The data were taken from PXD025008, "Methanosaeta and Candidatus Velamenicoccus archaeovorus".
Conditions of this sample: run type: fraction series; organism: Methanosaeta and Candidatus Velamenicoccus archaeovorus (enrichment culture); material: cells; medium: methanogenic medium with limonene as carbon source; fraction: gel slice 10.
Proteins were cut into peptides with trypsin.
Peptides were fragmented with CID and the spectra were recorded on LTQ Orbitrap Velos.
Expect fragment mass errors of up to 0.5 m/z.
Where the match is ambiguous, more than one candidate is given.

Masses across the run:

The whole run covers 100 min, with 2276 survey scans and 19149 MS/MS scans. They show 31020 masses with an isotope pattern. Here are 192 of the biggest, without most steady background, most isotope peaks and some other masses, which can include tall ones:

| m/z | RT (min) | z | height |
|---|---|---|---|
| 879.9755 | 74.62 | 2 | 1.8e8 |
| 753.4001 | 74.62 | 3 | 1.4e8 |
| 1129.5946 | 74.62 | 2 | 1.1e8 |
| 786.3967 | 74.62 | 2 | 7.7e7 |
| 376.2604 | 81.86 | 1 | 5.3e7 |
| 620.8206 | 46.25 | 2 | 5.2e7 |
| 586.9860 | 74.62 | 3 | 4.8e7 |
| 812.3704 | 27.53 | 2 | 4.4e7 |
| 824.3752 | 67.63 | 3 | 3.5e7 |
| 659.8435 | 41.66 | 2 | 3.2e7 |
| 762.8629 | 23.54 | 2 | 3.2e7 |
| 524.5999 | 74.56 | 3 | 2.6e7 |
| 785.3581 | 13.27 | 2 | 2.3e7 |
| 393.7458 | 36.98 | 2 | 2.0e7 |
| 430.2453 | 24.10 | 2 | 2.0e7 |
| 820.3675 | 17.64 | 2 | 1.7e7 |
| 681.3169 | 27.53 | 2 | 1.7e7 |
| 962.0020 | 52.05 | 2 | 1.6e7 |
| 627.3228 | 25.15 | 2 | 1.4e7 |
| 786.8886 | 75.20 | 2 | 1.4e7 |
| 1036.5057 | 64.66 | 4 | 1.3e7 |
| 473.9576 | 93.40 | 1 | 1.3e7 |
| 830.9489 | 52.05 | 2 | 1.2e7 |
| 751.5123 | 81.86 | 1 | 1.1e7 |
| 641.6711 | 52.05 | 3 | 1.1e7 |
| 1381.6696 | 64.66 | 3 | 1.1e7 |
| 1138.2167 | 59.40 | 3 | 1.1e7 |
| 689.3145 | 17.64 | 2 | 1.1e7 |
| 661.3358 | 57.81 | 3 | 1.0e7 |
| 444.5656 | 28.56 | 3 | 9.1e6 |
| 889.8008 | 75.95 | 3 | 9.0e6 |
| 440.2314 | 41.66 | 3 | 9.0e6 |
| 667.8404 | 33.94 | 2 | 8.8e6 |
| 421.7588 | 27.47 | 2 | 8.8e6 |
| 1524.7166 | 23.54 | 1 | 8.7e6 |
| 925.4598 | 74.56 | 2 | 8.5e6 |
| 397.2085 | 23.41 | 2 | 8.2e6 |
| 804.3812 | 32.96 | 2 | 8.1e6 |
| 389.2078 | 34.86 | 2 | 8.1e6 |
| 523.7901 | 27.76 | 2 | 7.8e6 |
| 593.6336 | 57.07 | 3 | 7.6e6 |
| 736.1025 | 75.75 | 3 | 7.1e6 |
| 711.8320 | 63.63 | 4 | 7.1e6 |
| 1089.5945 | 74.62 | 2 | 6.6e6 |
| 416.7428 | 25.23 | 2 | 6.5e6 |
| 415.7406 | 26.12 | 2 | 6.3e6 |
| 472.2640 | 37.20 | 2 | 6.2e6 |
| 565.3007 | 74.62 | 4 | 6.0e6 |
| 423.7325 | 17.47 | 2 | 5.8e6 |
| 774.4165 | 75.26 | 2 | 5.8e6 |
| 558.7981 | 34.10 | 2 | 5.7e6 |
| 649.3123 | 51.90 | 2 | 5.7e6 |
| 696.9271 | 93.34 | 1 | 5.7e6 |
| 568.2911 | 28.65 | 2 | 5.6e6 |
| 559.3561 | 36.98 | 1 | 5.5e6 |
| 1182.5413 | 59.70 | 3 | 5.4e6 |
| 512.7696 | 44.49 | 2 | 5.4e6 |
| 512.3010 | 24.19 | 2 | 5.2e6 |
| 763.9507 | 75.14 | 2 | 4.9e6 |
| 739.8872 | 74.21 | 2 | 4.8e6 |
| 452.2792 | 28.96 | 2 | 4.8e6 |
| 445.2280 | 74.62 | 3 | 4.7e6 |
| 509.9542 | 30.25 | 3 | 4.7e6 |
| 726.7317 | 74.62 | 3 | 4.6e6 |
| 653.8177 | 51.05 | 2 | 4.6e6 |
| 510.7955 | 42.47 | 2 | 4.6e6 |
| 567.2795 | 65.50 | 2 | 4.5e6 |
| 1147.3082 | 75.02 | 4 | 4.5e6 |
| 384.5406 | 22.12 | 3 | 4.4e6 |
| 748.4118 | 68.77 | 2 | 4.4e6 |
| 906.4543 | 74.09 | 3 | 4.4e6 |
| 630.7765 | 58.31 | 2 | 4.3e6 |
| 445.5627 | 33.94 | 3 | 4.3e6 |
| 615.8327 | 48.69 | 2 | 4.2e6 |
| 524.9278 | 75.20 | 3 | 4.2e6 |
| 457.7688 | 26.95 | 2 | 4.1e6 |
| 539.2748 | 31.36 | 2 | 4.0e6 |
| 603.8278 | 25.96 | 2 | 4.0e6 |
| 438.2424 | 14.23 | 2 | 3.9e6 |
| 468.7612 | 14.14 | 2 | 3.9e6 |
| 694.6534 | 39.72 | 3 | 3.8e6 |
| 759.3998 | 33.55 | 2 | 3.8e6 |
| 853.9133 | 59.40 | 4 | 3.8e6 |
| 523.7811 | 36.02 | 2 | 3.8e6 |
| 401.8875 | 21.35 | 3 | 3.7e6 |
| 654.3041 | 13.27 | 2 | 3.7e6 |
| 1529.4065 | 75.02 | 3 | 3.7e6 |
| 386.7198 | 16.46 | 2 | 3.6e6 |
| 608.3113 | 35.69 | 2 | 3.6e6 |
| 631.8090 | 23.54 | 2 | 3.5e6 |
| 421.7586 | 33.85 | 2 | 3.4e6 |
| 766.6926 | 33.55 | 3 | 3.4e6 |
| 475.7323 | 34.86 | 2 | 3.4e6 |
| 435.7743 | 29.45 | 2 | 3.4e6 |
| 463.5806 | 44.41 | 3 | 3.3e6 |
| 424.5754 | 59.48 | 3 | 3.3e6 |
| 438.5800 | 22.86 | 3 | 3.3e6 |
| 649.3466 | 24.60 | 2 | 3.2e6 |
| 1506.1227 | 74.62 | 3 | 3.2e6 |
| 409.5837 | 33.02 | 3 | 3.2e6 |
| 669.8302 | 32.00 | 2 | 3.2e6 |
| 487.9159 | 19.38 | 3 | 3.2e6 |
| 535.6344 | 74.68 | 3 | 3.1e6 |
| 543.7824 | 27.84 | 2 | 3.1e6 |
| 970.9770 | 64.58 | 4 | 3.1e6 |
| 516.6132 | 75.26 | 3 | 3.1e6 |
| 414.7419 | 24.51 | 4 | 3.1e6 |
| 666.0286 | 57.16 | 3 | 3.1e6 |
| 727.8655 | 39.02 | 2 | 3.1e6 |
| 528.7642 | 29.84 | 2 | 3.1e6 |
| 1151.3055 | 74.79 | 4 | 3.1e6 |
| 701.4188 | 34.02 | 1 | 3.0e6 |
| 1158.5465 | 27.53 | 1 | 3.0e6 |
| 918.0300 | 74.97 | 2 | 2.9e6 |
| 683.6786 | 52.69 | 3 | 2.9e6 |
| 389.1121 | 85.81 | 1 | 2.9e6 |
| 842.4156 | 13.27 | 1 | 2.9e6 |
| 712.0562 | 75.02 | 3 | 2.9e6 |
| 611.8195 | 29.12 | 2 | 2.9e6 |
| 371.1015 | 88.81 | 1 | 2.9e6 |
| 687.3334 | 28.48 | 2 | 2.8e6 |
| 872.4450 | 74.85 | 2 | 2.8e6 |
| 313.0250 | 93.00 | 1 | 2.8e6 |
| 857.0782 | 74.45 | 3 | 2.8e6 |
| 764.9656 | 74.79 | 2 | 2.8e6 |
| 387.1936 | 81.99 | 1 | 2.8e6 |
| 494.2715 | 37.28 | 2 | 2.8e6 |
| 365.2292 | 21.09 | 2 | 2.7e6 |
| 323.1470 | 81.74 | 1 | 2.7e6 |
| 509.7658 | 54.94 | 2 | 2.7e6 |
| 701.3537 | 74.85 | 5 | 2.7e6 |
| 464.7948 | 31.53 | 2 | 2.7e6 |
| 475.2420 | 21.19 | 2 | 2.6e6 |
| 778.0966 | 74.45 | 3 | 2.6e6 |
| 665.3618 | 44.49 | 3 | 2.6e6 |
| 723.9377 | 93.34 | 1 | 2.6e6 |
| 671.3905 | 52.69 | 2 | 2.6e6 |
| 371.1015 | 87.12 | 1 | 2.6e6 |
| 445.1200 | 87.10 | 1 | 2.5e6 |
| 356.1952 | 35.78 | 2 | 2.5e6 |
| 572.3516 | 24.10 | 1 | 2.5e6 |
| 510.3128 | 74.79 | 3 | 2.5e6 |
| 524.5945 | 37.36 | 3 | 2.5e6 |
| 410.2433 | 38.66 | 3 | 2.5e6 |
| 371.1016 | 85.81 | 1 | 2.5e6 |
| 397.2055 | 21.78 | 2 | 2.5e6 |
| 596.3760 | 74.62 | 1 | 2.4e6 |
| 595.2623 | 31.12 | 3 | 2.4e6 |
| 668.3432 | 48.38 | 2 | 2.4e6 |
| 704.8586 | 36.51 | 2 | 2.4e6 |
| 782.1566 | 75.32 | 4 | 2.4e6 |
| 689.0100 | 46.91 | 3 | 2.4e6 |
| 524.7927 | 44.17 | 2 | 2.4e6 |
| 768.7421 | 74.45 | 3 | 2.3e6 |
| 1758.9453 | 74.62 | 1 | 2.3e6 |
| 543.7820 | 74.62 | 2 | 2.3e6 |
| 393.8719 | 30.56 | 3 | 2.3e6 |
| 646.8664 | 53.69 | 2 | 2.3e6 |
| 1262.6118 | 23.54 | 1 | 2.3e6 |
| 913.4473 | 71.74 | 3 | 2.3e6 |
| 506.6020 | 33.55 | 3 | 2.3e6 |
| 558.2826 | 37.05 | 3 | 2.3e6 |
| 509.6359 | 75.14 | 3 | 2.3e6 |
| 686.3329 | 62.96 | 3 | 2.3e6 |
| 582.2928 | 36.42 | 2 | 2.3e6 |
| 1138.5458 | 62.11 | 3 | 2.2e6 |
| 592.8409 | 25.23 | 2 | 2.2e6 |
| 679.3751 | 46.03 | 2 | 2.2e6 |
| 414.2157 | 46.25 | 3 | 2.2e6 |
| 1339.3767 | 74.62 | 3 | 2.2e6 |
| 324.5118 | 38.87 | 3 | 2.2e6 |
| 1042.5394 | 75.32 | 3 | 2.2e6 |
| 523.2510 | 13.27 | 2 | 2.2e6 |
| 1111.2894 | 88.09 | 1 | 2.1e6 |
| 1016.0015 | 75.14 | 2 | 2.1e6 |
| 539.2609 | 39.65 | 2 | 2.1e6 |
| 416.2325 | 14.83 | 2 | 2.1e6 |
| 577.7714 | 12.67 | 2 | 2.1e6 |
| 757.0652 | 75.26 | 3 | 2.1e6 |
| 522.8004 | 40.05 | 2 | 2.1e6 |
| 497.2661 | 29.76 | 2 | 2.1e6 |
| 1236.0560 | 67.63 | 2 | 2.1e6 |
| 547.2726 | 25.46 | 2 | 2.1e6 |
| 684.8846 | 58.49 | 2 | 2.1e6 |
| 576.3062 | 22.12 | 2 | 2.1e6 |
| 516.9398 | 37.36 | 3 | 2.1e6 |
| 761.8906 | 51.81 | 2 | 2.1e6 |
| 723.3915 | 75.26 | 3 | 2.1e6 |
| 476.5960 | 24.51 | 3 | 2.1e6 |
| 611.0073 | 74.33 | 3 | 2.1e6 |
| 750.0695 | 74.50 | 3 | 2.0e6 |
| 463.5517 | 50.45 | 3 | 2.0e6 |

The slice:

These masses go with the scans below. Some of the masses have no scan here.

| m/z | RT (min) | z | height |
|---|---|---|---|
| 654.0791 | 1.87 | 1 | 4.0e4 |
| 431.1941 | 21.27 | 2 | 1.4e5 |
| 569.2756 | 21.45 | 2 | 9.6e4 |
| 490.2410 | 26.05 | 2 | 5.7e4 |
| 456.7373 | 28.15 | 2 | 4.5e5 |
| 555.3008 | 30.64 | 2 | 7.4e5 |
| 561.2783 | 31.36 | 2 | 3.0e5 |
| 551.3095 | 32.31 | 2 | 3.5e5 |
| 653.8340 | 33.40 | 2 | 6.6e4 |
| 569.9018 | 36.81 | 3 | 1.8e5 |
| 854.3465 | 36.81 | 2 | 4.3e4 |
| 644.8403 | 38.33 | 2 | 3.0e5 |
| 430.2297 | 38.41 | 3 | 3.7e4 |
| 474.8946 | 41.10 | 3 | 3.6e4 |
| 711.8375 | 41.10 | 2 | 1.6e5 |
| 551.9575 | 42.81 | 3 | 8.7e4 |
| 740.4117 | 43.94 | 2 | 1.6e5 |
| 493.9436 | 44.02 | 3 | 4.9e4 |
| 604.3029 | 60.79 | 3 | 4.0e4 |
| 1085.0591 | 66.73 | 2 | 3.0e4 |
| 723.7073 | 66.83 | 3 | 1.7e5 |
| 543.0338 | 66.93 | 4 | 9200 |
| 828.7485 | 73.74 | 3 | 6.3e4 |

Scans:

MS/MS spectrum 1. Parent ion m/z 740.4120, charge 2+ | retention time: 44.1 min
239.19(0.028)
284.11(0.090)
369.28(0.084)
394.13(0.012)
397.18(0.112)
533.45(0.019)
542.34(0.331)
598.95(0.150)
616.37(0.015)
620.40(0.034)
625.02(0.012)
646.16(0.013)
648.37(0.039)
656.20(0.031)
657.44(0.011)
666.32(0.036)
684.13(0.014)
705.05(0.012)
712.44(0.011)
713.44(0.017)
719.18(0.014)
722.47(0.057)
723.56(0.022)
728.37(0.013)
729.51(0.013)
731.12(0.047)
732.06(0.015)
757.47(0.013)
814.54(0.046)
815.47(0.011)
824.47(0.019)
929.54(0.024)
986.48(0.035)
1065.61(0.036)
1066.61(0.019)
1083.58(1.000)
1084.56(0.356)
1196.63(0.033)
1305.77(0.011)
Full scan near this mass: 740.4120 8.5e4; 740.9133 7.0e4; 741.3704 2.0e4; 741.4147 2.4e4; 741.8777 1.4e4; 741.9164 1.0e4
Peak assignments: 284.11 b3, 369.28 a4, 397.18 b4, 542.34 y11^2+, 598.95 y12^2+, 656.20 y6, 666.32 b7, 814.54 y8, 815.47 y8 iso1, 824.47 b9, 929.54 y9, 986.48 y10, 1065.61 y11-18, 1083.58 y11, 1084.56 y11 iso1, 1196.63 y12
Top hit: IAVIPGDGTGPEVVR
ID confidence: secure, 99%
Runners-up: nothing close

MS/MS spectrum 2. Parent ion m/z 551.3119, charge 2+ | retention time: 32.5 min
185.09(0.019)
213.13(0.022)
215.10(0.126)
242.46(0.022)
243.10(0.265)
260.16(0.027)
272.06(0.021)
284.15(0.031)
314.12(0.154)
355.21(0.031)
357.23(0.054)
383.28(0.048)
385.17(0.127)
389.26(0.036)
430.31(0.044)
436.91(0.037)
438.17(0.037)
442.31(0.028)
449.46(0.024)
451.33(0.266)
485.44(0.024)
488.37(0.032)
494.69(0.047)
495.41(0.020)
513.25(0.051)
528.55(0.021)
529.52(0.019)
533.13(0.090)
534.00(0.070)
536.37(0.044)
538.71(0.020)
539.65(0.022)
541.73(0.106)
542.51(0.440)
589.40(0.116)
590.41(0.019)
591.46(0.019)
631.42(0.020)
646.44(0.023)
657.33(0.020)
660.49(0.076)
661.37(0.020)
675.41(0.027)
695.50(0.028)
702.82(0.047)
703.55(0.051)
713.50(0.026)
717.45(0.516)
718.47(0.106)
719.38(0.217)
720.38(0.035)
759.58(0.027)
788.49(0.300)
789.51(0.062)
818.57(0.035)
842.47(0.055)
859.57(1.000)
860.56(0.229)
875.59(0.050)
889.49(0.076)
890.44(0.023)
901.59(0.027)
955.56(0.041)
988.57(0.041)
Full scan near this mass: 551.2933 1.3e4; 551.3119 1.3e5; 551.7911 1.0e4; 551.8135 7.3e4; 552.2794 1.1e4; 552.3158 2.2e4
Peak assignments: 215.10 a2, 243.10 b2, 260.16 y2, 314.12 b3, 357.23 a4, 385.17 b4, 389.26 y3, 430.31 y9^2+, 442.31 b5, 488.37 y4, 513.25 b6, 542.51 prec-18^2+, 589.40 y5, 590.41 y5 iso1, 660.49 y6, 661.37 y6 iso1, 695.50 b8-18, 713.50 b8, 717.45 y7, 718.47 y7 iso1, 788.49 y8, 789.51 y8 iso1, 859.57 y9, 860.56 y9 iso1, 955.56 b10, 988.57 y10
Top hit: LEAAGATVELK
ID confidence: secure, 99%
Runners-up: nothing close

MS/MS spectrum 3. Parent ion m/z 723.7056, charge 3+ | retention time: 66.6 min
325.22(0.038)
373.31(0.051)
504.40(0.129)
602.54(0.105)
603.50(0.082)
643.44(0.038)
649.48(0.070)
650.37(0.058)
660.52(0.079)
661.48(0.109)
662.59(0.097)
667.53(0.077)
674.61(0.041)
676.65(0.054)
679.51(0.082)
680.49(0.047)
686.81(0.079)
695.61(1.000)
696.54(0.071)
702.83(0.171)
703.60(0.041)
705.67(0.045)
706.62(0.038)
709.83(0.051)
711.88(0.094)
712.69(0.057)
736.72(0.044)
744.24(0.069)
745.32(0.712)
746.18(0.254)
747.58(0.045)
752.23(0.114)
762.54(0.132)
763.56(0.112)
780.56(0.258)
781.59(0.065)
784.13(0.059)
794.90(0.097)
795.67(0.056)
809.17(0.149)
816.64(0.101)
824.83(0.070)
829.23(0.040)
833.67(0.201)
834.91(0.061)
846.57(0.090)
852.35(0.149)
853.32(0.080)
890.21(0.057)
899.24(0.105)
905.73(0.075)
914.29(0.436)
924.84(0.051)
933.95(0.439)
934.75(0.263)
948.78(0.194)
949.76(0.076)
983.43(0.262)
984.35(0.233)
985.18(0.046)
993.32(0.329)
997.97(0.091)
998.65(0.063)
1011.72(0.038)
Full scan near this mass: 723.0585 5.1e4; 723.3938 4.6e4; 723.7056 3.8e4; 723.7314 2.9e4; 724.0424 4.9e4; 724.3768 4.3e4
Peak assignments: 325.22 b4-18, 373.31 y3, 504.40 y4, 602.54 y10^2+, 667.53 b7, 695.61 y11^2+, 752.23 y12^2+, 762.54 b8-18, 780.56 b8, 781.59 b8 iso1, 809.17 y13^2+, 833.67 b15^2+, 846.57 y7, 899.24 b16^2+, 914.29 y15^2+, 948.78 b17^2+, 993.32 y17^2+, 997.97 b18^2+
Top hit: AISAPINIWNDQQDVMVVR
ID confidence: secure, 99%
Runners-up: nothing close

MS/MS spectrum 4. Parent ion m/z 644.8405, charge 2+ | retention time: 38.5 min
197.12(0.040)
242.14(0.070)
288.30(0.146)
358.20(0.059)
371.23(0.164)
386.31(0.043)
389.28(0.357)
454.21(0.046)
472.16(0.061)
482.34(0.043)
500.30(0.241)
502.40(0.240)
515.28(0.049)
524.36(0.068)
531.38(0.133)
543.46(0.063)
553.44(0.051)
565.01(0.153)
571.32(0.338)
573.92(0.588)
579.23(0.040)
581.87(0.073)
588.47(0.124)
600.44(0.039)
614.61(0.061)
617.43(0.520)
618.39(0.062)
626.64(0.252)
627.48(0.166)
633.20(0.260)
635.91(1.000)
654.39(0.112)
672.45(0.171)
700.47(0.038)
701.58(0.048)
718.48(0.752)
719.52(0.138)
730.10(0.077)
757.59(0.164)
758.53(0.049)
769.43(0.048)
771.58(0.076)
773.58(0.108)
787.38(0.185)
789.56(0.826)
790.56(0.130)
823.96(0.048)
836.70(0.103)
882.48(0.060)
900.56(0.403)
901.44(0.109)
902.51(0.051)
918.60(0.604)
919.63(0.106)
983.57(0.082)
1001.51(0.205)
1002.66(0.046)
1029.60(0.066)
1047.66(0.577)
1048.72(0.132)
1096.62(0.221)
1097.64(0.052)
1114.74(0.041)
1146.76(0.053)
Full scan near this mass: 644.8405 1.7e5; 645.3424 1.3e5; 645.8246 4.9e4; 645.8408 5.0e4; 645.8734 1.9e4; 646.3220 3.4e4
Peak assignments: 242.14 b3, 288.30 y2, 371.23 b4, 386.31 y7-18^2+, 389.28 y3, 482.34 b5-18, 500.30 b5, 502.40 y4, 524.36 y9^2+, 553.44 b6-18, 565.01 y10-18^2+, 571.32 b6, 573.92 y10^2+, 617.43 y5, 618.39 y5 iso1, 635.91 prec-18^2+, 654.39 b7-18, 672.45 b7, 700.47 y6-18, 718.48 y6, 719.52 y6 iso1, 769.43 b8-18, 771.58 y7-18, 787.38 b8, 789.56 y7, 790.56 y7 iso1, 882.48 b9-18, 900.56 b9, 901.44 b9 iso1, 918.60 y8, 919.63 y8 iso1, 983.57 b10-18, 1001.51 b10, 1002.66 b10 iso1, 1029.60 y9-18, 1047.66 y9, 1048.72 y9 iso1, 1096.62 b11-18, 1114.74 b11, 1146.76 y10
Top hit: AAVEEATDLTIR
ID confidence: secure, 99%
Runners-up: nothing close

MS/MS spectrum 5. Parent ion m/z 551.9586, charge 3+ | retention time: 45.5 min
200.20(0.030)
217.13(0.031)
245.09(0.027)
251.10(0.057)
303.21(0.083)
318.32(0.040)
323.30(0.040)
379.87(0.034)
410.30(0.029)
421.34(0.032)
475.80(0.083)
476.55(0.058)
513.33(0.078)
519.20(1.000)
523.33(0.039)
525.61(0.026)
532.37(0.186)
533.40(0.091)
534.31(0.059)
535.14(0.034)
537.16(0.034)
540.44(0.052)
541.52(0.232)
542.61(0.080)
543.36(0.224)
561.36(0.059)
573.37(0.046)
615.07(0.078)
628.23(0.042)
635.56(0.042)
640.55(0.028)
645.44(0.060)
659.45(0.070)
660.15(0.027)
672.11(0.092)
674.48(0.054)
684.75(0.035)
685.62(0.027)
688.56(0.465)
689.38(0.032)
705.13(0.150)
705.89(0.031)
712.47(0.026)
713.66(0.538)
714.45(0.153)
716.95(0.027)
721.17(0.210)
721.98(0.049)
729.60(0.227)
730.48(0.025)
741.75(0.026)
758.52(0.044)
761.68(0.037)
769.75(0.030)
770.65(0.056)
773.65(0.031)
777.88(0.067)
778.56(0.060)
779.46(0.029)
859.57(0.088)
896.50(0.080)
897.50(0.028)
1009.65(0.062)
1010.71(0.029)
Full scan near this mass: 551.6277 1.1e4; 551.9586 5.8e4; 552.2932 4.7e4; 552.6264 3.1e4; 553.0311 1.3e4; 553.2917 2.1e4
Peak assignments: 303.21 y2, 379.87 y7^2+, 519.20 y14^3+, 532.37 y5, 541.52 y10^2+, 573.37 b5, 615.07 y11^2+, 645.44 y6, 672.11 y12^2+, 729.60 y13^2+, 758.52 y7, 896.50 b8, 897.50 b8 iso1, 1009.65 b9, 1010.71 b9 iso1
Top hit: VPDNFPPEIIGGDKR
ID confidence: secure, 99%
Runners-up: nothing close

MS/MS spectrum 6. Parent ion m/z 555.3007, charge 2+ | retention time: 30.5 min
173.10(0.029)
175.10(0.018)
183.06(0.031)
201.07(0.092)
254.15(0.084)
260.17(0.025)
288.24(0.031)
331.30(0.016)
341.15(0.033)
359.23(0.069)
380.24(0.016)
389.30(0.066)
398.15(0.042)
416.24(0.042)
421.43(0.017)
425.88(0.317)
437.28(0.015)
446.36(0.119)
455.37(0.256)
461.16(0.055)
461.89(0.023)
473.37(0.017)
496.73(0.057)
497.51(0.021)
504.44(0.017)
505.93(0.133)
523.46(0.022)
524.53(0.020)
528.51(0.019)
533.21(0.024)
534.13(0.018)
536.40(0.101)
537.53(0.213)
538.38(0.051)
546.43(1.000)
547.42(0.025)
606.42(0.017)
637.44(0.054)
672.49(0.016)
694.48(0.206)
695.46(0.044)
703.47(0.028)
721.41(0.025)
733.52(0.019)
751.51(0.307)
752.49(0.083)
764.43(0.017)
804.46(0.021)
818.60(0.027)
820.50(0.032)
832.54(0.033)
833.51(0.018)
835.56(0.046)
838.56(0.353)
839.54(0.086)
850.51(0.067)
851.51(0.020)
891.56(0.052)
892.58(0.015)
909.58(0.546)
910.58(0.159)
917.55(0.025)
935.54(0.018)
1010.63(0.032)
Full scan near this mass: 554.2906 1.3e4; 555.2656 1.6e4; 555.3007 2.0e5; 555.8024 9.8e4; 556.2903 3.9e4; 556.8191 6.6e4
Peak assignments: 201.07 b2, 254.15 b3-18, 288.24 y2, 359.23 b4, 389.30 y3, 416.24 b5, 446.36 y9-18^2+, 455.37 y9^2+ or b6-18, 505.93 y10^2+, 536.40 y4, 546.43 prec-18^2+, 637.44 y5, 694.48 y6, 695.46 y6 iso1, 703.47 b8-18, 721.41 b8, 733.52 y7-18, 751.51 y7, 752.49 y7 iso1, 804.46 b9-18, 820.50 y8-18, 838.56 y8, 839.54 y8 iso1, 891.56 y9-18, 909.58 y9, 910.58 y9 iso1, 917.55 b10-18, 935.54 b10, 1010.63 y10
Top hit: VTASGGTFTIR
ID confidence: secure, 99%
Runners-up: nothing close

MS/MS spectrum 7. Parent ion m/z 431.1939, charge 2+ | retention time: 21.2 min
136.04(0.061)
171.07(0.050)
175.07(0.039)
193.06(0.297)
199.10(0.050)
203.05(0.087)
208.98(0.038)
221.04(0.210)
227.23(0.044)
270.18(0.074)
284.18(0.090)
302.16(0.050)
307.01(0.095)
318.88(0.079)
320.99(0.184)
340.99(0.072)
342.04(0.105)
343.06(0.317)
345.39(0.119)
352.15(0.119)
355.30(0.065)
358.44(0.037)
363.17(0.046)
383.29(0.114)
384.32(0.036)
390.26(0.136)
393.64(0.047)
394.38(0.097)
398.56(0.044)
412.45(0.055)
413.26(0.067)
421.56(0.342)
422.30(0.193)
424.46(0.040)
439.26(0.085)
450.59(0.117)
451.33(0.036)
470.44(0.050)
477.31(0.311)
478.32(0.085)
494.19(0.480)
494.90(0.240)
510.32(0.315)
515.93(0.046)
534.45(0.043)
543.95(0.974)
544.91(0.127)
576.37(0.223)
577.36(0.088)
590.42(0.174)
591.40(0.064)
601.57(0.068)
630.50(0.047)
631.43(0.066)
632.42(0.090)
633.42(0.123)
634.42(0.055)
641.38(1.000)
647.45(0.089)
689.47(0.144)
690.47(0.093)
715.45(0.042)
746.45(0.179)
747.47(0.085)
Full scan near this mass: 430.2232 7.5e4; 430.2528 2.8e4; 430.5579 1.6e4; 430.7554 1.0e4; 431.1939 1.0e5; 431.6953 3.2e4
Peak assignments: 136.04 imm(Y), 193.06 a2, 203.05 b2-18, 221.04 b2, 352.15 b3, 439.26 y3, 510.32 y4, 641.38 y5, 715.45 b6
Top hit: GYMAYEK
ID confidence: outside chance, 30%
Runners-up: something else, favoured, 70%

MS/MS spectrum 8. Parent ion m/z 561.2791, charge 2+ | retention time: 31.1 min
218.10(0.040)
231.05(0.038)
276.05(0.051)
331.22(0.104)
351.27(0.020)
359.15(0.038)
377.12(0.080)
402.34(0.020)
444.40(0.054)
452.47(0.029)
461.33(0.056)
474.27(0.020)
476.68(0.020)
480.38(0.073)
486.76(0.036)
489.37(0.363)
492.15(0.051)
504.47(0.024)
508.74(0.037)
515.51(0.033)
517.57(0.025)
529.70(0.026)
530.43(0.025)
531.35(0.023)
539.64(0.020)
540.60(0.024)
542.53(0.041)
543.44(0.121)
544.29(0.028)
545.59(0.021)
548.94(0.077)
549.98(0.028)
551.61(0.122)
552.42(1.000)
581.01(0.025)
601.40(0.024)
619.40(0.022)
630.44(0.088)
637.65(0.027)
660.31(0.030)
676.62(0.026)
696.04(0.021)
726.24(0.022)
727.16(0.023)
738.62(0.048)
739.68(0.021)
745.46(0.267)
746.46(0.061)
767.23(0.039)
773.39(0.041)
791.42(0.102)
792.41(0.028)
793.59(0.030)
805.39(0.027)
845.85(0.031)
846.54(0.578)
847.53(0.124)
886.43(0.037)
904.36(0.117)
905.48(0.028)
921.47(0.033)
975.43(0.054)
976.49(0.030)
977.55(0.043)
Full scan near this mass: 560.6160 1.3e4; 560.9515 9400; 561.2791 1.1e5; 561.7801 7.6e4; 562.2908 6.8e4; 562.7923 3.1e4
Peak assignments: 218.10 y2, 276.05 b3, 331.22 y3, 359.15 b4-18, 377.12 b4, 444.40 y4, 489.37 y9^2+, 492.15 b5, 552.42 prec-18^2+, 630.44 y6, 660.31 b7-18, 745.46 y7, 746.46 y7 iso1, 773.39 b8-18, 791.42 b8, 792.41 b8 iso1, 846.54 y8, 847.53 y8 iso1, 886.43 b9-18, 904.36 b9, 905.48 b9 iso1, 975.43 b10, 976.49 b10 iso1, 977.55 y9
Top hit: SGMTDDAIIAK
ID confidence: secure, 99%
Runners-up: nothing close

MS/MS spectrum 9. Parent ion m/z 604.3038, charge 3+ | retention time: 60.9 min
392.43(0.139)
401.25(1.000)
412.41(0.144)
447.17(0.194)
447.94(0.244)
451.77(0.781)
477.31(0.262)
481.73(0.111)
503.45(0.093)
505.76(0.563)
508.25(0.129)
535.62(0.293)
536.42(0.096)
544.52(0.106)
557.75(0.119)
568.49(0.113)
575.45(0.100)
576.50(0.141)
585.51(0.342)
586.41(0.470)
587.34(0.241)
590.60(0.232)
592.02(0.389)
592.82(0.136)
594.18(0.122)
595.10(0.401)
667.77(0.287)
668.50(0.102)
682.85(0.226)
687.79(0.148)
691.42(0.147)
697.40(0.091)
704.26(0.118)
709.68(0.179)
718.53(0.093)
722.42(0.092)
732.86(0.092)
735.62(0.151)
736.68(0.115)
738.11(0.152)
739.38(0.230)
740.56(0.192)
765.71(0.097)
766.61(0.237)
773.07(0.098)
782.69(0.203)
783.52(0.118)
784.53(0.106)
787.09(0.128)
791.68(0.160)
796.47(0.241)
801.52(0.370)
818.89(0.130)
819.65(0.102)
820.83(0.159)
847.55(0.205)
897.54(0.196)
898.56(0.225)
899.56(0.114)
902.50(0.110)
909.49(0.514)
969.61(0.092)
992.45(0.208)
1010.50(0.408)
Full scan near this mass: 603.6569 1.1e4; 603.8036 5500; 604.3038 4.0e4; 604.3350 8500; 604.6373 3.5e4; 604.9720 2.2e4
Peak assignments: no assignments
Top hit: no confident match

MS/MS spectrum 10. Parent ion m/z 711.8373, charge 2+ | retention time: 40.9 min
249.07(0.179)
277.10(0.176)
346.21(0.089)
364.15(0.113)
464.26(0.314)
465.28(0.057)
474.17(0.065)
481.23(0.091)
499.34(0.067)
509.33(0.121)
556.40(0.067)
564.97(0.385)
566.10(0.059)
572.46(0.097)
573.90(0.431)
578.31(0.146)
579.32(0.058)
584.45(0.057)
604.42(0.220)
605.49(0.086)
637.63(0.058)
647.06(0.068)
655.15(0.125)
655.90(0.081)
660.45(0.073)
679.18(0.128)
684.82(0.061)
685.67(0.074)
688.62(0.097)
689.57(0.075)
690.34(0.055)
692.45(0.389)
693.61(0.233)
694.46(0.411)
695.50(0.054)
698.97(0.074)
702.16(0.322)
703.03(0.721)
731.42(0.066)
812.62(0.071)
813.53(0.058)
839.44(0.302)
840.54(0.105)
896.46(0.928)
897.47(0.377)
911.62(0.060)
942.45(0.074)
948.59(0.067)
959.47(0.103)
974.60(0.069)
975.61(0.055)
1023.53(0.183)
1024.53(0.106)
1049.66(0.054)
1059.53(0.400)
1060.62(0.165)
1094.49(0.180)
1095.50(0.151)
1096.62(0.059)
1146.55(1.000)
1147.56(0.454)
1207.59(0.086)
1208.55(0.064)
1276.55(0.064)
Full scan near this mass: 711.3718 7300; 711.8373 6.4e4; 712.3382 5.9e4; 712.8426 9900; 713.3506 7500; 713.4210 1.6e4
Peak assignments: 249.07 a2, 277.10 b2, 346.21 b3-18, 364.15 b3, 464.26 y4, 465.28 y4 iso1, 499.34 a4, 509.33 b4-18, 556.40 a5, 564.97 y10-18^2+, 573.90 y10^2+, 578.31 y5, 579.32 y5 iso1, 584.45 b5, 692.45 y6, 703.03 prec-18^2+, 731.42 b6, 839.44 y7, 840.54 y7 iso1, 896.46 y8, 897.47 y8 iso1, 942.45 b8-17, 959.47 b8, 1059.53 y9, 1060.62 y9 iso1, 1146.55 y10, 1147.56 y10 iso1, 1276.55 b11
Top hit: LYSYGFNNPGYK
ID confidence: secure, 99%
Runners-up: nothing close

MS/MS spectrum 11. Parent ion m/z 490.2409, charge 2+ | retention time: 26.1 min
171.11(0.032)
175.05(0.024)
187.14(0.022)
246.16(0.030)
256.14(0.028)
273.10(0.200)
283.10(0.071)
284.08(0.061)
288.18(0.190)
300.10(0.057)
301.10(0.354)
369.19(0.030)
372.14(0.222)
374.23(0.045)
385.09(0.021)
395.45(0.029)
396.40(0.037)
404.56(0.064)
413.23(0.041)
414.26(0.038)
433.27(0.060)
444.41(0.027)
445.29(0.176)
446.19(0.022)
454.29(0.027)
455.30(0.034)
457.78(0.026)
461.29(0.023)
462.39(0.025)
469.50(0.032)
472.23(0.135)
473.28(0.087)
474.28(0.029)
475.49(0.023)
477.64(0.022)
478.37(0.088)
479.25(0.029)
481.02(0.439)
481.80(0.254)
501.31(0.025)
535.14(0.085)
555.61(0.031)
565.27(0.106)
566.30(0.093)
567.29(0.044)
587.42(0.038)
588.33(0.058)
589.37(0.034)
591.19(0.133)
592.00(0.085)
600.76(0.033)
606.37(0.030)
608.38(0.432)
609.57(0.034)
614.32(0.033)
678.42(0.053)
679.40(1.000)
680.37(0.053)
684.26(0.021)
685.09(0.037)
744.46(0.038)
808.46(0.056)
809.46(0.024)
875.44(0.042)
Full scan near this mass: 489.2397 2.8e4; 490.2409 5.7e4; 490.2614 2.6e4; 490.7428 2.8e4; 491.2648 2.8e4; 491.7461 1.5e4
Peak assignments: 175.05 y1, 246.16 y2, 273.10 a2, 283.10 b2-18, 301.10 b2, 372.14 b3, 374.23 y3, 445.29 y4, 446.19 y4 iso1, 481.02 prec-18^2+, 535.14 b4, 588.33 b5-18, 606.37 b5, 608.38 y5, 609.57 y5 iso1, 679.40 y6, 680.37 y6 iso1
Top hit: NWAYAQAR
ID confidence: secure, 99%
Runners-up: nothing close

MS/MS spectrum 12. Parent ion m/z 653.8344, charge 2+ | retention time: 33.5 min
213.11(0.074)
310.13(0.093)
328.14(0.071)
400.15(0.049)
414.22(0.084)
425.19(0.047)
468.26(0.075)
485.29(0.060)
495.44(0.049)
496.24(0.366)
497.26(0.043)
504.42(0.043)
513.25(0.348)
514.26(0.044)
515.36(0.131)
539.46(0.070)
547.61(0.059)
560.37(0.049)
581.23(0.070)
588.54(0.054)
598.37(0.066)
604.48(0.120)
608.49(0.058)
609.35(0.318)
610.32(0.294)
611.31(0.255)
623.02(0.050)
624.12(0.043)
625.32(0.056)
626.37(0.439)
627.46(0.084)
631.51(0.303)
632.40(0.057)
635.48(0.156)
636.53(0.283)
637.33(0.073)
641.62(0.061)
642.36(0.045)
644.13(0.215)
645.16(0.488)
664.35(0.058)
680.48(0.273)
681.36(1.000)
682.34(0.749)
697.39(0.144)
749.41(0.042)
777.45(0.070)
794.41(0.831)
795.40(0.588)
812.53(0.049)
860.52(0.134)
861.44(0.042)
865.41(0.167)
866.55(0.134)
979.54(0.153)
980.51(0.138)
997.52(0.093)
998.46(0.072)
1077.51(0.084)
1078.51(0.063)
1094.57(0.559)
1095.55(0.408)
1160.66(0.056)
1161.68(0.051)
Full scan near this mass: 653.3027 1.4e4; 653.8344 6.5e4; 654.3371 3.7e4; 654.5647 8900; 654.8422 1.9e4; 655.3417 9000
Peak assignments: 213.11 b2, 310.13 y2 or b3-18, 328.14 b3, 414.22 a4, 425.19 b4-17, 485.29 a5, 496.24 y4, 497.26 y4 iso1, 513.25 b5, 514.26 b5 iso1, 598.37 a6, 604.48 y11^2+, 608.49 b6-18, 609.35 b6-17, 610.32 y5, 626.37 b6, 627.46 b6 iso1, 645.16 prec-18^2+, 664.35 y6-17, 681.36 y6, 697.39 b7, 777.45 y7-17, 794.41 y7, 865.41 y8, 979.54 y9, 997.52 b10, 998.46 b10 iso1, 1077.51 y10-17, 1078.51 y10-17 iso1, 1094.57 y10, 1095.55 y10 iso1, 1160.66 b11, 1161.68 b11 iso1
Top hit: VLDNAIANGEYK
ID confidence: secure, 99%
Runners-up: nothing close

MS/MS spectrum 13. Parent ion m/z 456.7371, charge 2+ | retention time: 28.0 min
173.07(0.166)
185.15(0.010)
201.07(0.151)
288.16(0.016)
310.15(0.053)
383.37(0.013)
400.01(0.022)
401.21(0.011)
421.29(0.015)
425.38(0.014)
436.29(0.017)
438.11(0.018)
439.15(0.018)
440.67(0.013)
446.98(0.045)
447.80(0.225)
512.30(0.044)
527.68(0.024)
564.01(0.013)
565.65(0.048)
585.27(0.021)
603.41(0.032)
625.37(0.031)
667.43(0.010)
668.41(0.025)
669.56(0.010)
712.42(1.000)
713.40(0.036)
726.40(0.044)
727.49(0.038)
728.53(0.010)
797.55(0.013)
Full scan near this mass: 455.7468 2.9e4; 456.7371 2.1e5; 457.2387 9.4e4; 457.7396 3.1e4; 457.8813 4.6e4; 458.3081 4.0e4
Peak assignments: 173.07 a2, 201.07 b2, 310.15 y2, 447.80 prec-18^2+, 512.30 y4, 585.27 b6-18, 603.41 b6, 625.37 y5, 712.42 y6, 713.40 y6 iso1
Top hit: TVSLSDYK
ID confidence: secure, 99%
Runners-up: nothing close

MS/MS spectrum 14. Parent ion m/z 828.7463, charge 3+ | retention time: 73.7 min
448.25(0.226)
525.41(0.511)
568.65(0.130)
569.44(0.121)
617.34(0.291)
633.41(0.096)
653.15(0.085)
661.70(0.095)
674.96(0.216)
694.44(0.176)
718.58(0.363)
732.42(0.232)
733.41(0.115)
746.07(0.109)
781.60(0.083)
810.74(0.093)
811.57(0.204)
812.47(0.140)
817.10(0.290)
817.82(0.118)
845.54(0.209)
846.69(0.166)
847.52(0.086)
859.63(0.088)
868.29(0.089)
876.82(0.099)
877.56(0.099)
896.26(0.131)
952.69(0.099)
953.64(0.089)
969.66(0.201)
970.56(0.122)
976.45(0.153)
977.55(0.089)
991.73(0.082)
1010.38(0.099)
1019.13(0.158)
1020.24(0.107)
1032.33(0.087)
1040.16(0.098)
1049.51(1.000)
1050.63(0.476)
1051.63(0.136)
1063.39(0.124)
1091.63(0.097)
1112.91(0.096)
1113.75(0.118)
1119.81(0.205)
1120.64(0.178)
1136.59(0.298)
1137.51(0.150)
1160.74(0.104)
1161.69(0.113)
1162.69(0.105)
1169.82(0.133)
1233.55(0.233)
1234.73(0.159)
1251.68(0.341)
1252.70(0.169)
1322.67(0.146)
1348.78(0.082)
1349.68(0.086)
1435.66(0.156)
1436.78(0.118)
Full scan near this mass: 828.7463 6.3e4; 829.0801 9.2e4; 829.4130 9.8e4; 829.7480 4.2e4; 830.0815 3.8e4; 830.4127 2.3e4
Peak assignments: 448.25 y4, 525.41 y9^2+, 617.34 b11^2+ or y11-18^2+, 633.41 b5, 674.96 b12^2+, 694.44 y6, 718.58 b13^2+, 732.42 b6, 733.41 b6 iso1, 845.54 b7, 969.66 b17^2+, 976.45 b8, 977.55 b8 iso1, 1019.13 b18^2+, 1049.51 y9, 1050.63 y9 iso1, 1091.63 b9, 1136.59 y10, 1137.51 y10 iso1, 1160.74 b21-18^2+, 1169.82 b21^2+, 1233.55 b11 or y11-18, 1251.68 y11, 1252.70 y11 iso1, 1322.67 y12, 1348.78 b12, 1349.68 b12 iso1, 1435.66 b13, 1436.78 b13 iso1
Top hit: LKEDFVLMDAADSPEEFVSTIK
ID confidence: secure, 99%
Runners-up: nothing close

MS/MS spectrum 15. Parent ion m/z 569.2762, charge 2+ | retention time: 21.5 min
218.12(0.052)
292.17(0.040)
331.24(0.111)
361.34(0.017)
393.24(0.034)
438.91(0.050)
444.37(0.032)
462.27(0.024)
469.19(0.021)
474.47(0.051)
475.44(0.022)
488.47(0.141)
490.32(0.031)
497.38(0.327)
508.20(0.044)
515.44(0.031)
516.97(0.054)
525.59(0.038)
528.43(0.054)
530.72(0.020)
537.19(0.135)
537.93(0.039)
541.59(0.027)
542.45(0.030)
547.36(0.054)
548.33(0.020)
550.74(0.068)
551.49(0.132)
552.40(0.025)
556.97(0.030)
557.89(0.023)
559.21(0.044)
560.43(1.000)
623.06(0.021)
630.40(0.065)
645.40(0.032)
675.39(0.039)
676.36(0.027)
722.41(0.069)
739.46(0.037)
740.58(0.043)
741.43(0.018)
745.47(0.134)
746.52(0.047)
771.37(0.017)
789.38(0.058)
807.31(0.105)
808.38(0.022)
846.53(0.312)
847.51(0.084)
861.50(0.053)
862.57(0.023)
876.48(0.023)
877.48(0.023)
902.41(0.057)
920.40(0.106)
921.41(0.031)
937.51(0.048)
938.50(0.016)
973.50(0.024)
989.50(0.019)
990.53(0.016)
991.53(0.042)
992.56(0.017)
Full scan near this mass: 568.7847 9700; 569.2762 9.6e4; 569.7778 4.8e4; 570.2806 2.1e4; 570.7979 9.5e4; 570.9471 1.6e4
Against scan 8, this peptide measures about 15.99 Da heavier. Recurring here: that scan's y2, y3, y4, y6, y7 and y8. Moved by the same mass: scan 8's b3 to 292.17, b4 to 393.24, b5 to 508.20, b8 to 807.31, b9 to 920.40.
Peak assignments: 218.12 y2, 292.17 b3, 331.24 y3, 393.24 b4, 444.37 y4, 488.47 y9-18^2+, 497.38 y9^2+, 508.20 b5, 515.44 y5, 560.43 prec-18^2+, 630.40 y6, 745.47 y7, 746.52 y7 iso1, 789.38 b8-18, 807.31 b8, 808.38 b8 iso1, 846.53 y8, 847.51 y8 iso1, 902.41 b9-18, 920.40 b9, 921.41 b9 iso1, 973.50 b10-18, 991.53 b10, 992.56 b10 iso1
Top hit: SGM[Oxidation]TDDAIIAK
ID confidence: secure, 99%
Runners-up: nothing close

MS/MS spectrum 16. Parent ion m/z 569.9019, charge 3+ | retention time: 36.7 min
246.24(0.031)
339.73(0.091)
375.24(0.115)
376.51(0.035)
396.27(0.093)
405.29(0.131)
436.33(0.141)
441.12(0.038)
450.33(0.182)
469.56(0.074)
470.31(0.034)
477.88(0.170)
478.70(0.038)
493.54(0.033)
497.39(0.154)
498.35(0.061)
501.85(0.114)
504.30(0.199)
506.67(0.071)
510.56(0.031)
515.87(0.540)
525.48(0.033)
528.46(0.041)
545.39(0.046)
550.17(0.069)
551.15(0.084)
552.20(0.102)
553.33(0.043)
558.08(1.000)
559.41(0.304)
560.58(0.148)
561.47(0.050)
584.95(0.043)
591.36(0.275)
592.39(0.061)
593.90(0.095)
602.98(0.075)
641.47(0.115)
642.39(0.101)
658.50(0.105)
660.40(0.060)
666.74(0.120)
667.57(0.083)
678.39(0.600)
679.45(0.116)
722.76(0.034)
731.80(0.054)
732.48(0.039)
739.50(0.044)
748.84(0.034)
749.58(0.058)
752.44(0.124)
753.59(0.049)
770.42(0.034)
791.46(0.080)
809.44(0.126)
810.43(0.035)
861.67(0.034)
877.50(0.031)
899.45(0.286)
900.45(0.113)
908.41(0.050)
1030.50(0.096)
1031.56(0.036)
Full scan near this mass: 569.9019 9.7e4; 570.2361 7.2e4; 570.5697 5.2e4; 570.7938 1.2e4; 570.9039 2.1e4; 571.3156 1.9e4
Peak assignments: 246.24 y2, 339.73 y6^2+, 375.24 y3, 396.27 y7-18^2+, 405.29 y7^2+, 450.33 b7^2+, 504.30 y4, 515.87 b8^2+, 559.41 b9^2+, 591.36 y5, 592.39 y5 iso1, 593.90 b10-18^2+, 602.98 b10^2+, 658.50 b11-18^2+, 660.40 y6-18, 678.39 y6, 679.45 y6 iso1, 731.80 b12^2+, 752.44 b6, 791.46 y7-18, 809.44 y7, 810.43 y7 iso1, 899.45 b7, 900.45 b7 iso1, 1030.50 b8, 1031.56 b8 iso1
Top hit: DSDRDYFMSSEEAR
ID confidence: secure, 99%
Runners-up: nothing close

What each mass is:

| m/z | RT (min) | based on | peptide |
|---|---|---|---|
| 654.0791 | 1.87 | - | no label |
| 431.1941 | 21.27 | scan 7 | GYMAYEK (only a guess) |
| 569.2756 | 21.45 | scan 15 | SGM[Oxidation]TDDAIIAK |
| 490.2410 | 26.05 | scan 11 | NWAYAQAR |
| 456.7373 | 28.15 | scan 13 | TVSLSDYK |
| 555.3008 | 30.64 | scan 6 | VTASGGTFTIR |
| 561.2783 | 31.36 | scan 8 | SGMTDDAIIAK |
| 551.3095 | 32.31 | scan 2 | LEAAGATVELK |
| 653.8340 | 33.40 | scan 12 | VLDNAIANGEYK |
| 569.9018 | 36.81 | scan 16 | DSDRDYFMSSEEAR |
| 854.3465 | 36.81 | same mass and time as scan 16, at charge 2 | DSDRDYFMSSEEAR |
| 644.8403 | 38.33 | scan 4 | AAVEEATDLTIR |
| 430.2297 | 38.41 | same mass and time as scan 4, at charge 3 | AAVEEATDLTIR |
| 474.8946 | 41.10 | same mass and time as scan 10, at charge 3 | LYSYGFNNPGYK |
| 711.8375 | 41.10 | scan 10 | LYSYGFNNPGYK |
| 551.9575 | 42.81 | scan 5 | VPDNFPPEIIGGDKR |
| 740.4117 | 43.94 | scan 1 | IAVIPGDGTGPEVVR |
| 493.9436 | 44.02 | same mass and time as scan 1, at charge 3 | IAVIPGDGTGPEVVR |
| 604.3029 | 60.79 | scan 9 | no label |
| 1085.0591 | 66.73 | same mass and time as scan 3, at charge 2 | AISAPINIWNDQQDVMVVR |
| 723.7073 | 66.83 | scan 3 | AISAPINIWNDQQDVMVVR |
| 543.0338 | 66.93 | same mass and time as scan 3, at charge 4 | AISAPINIWNDQQDVMVVR |
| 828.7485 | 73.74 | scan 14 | LKEDFVLMDAADSPEEFVSTIK |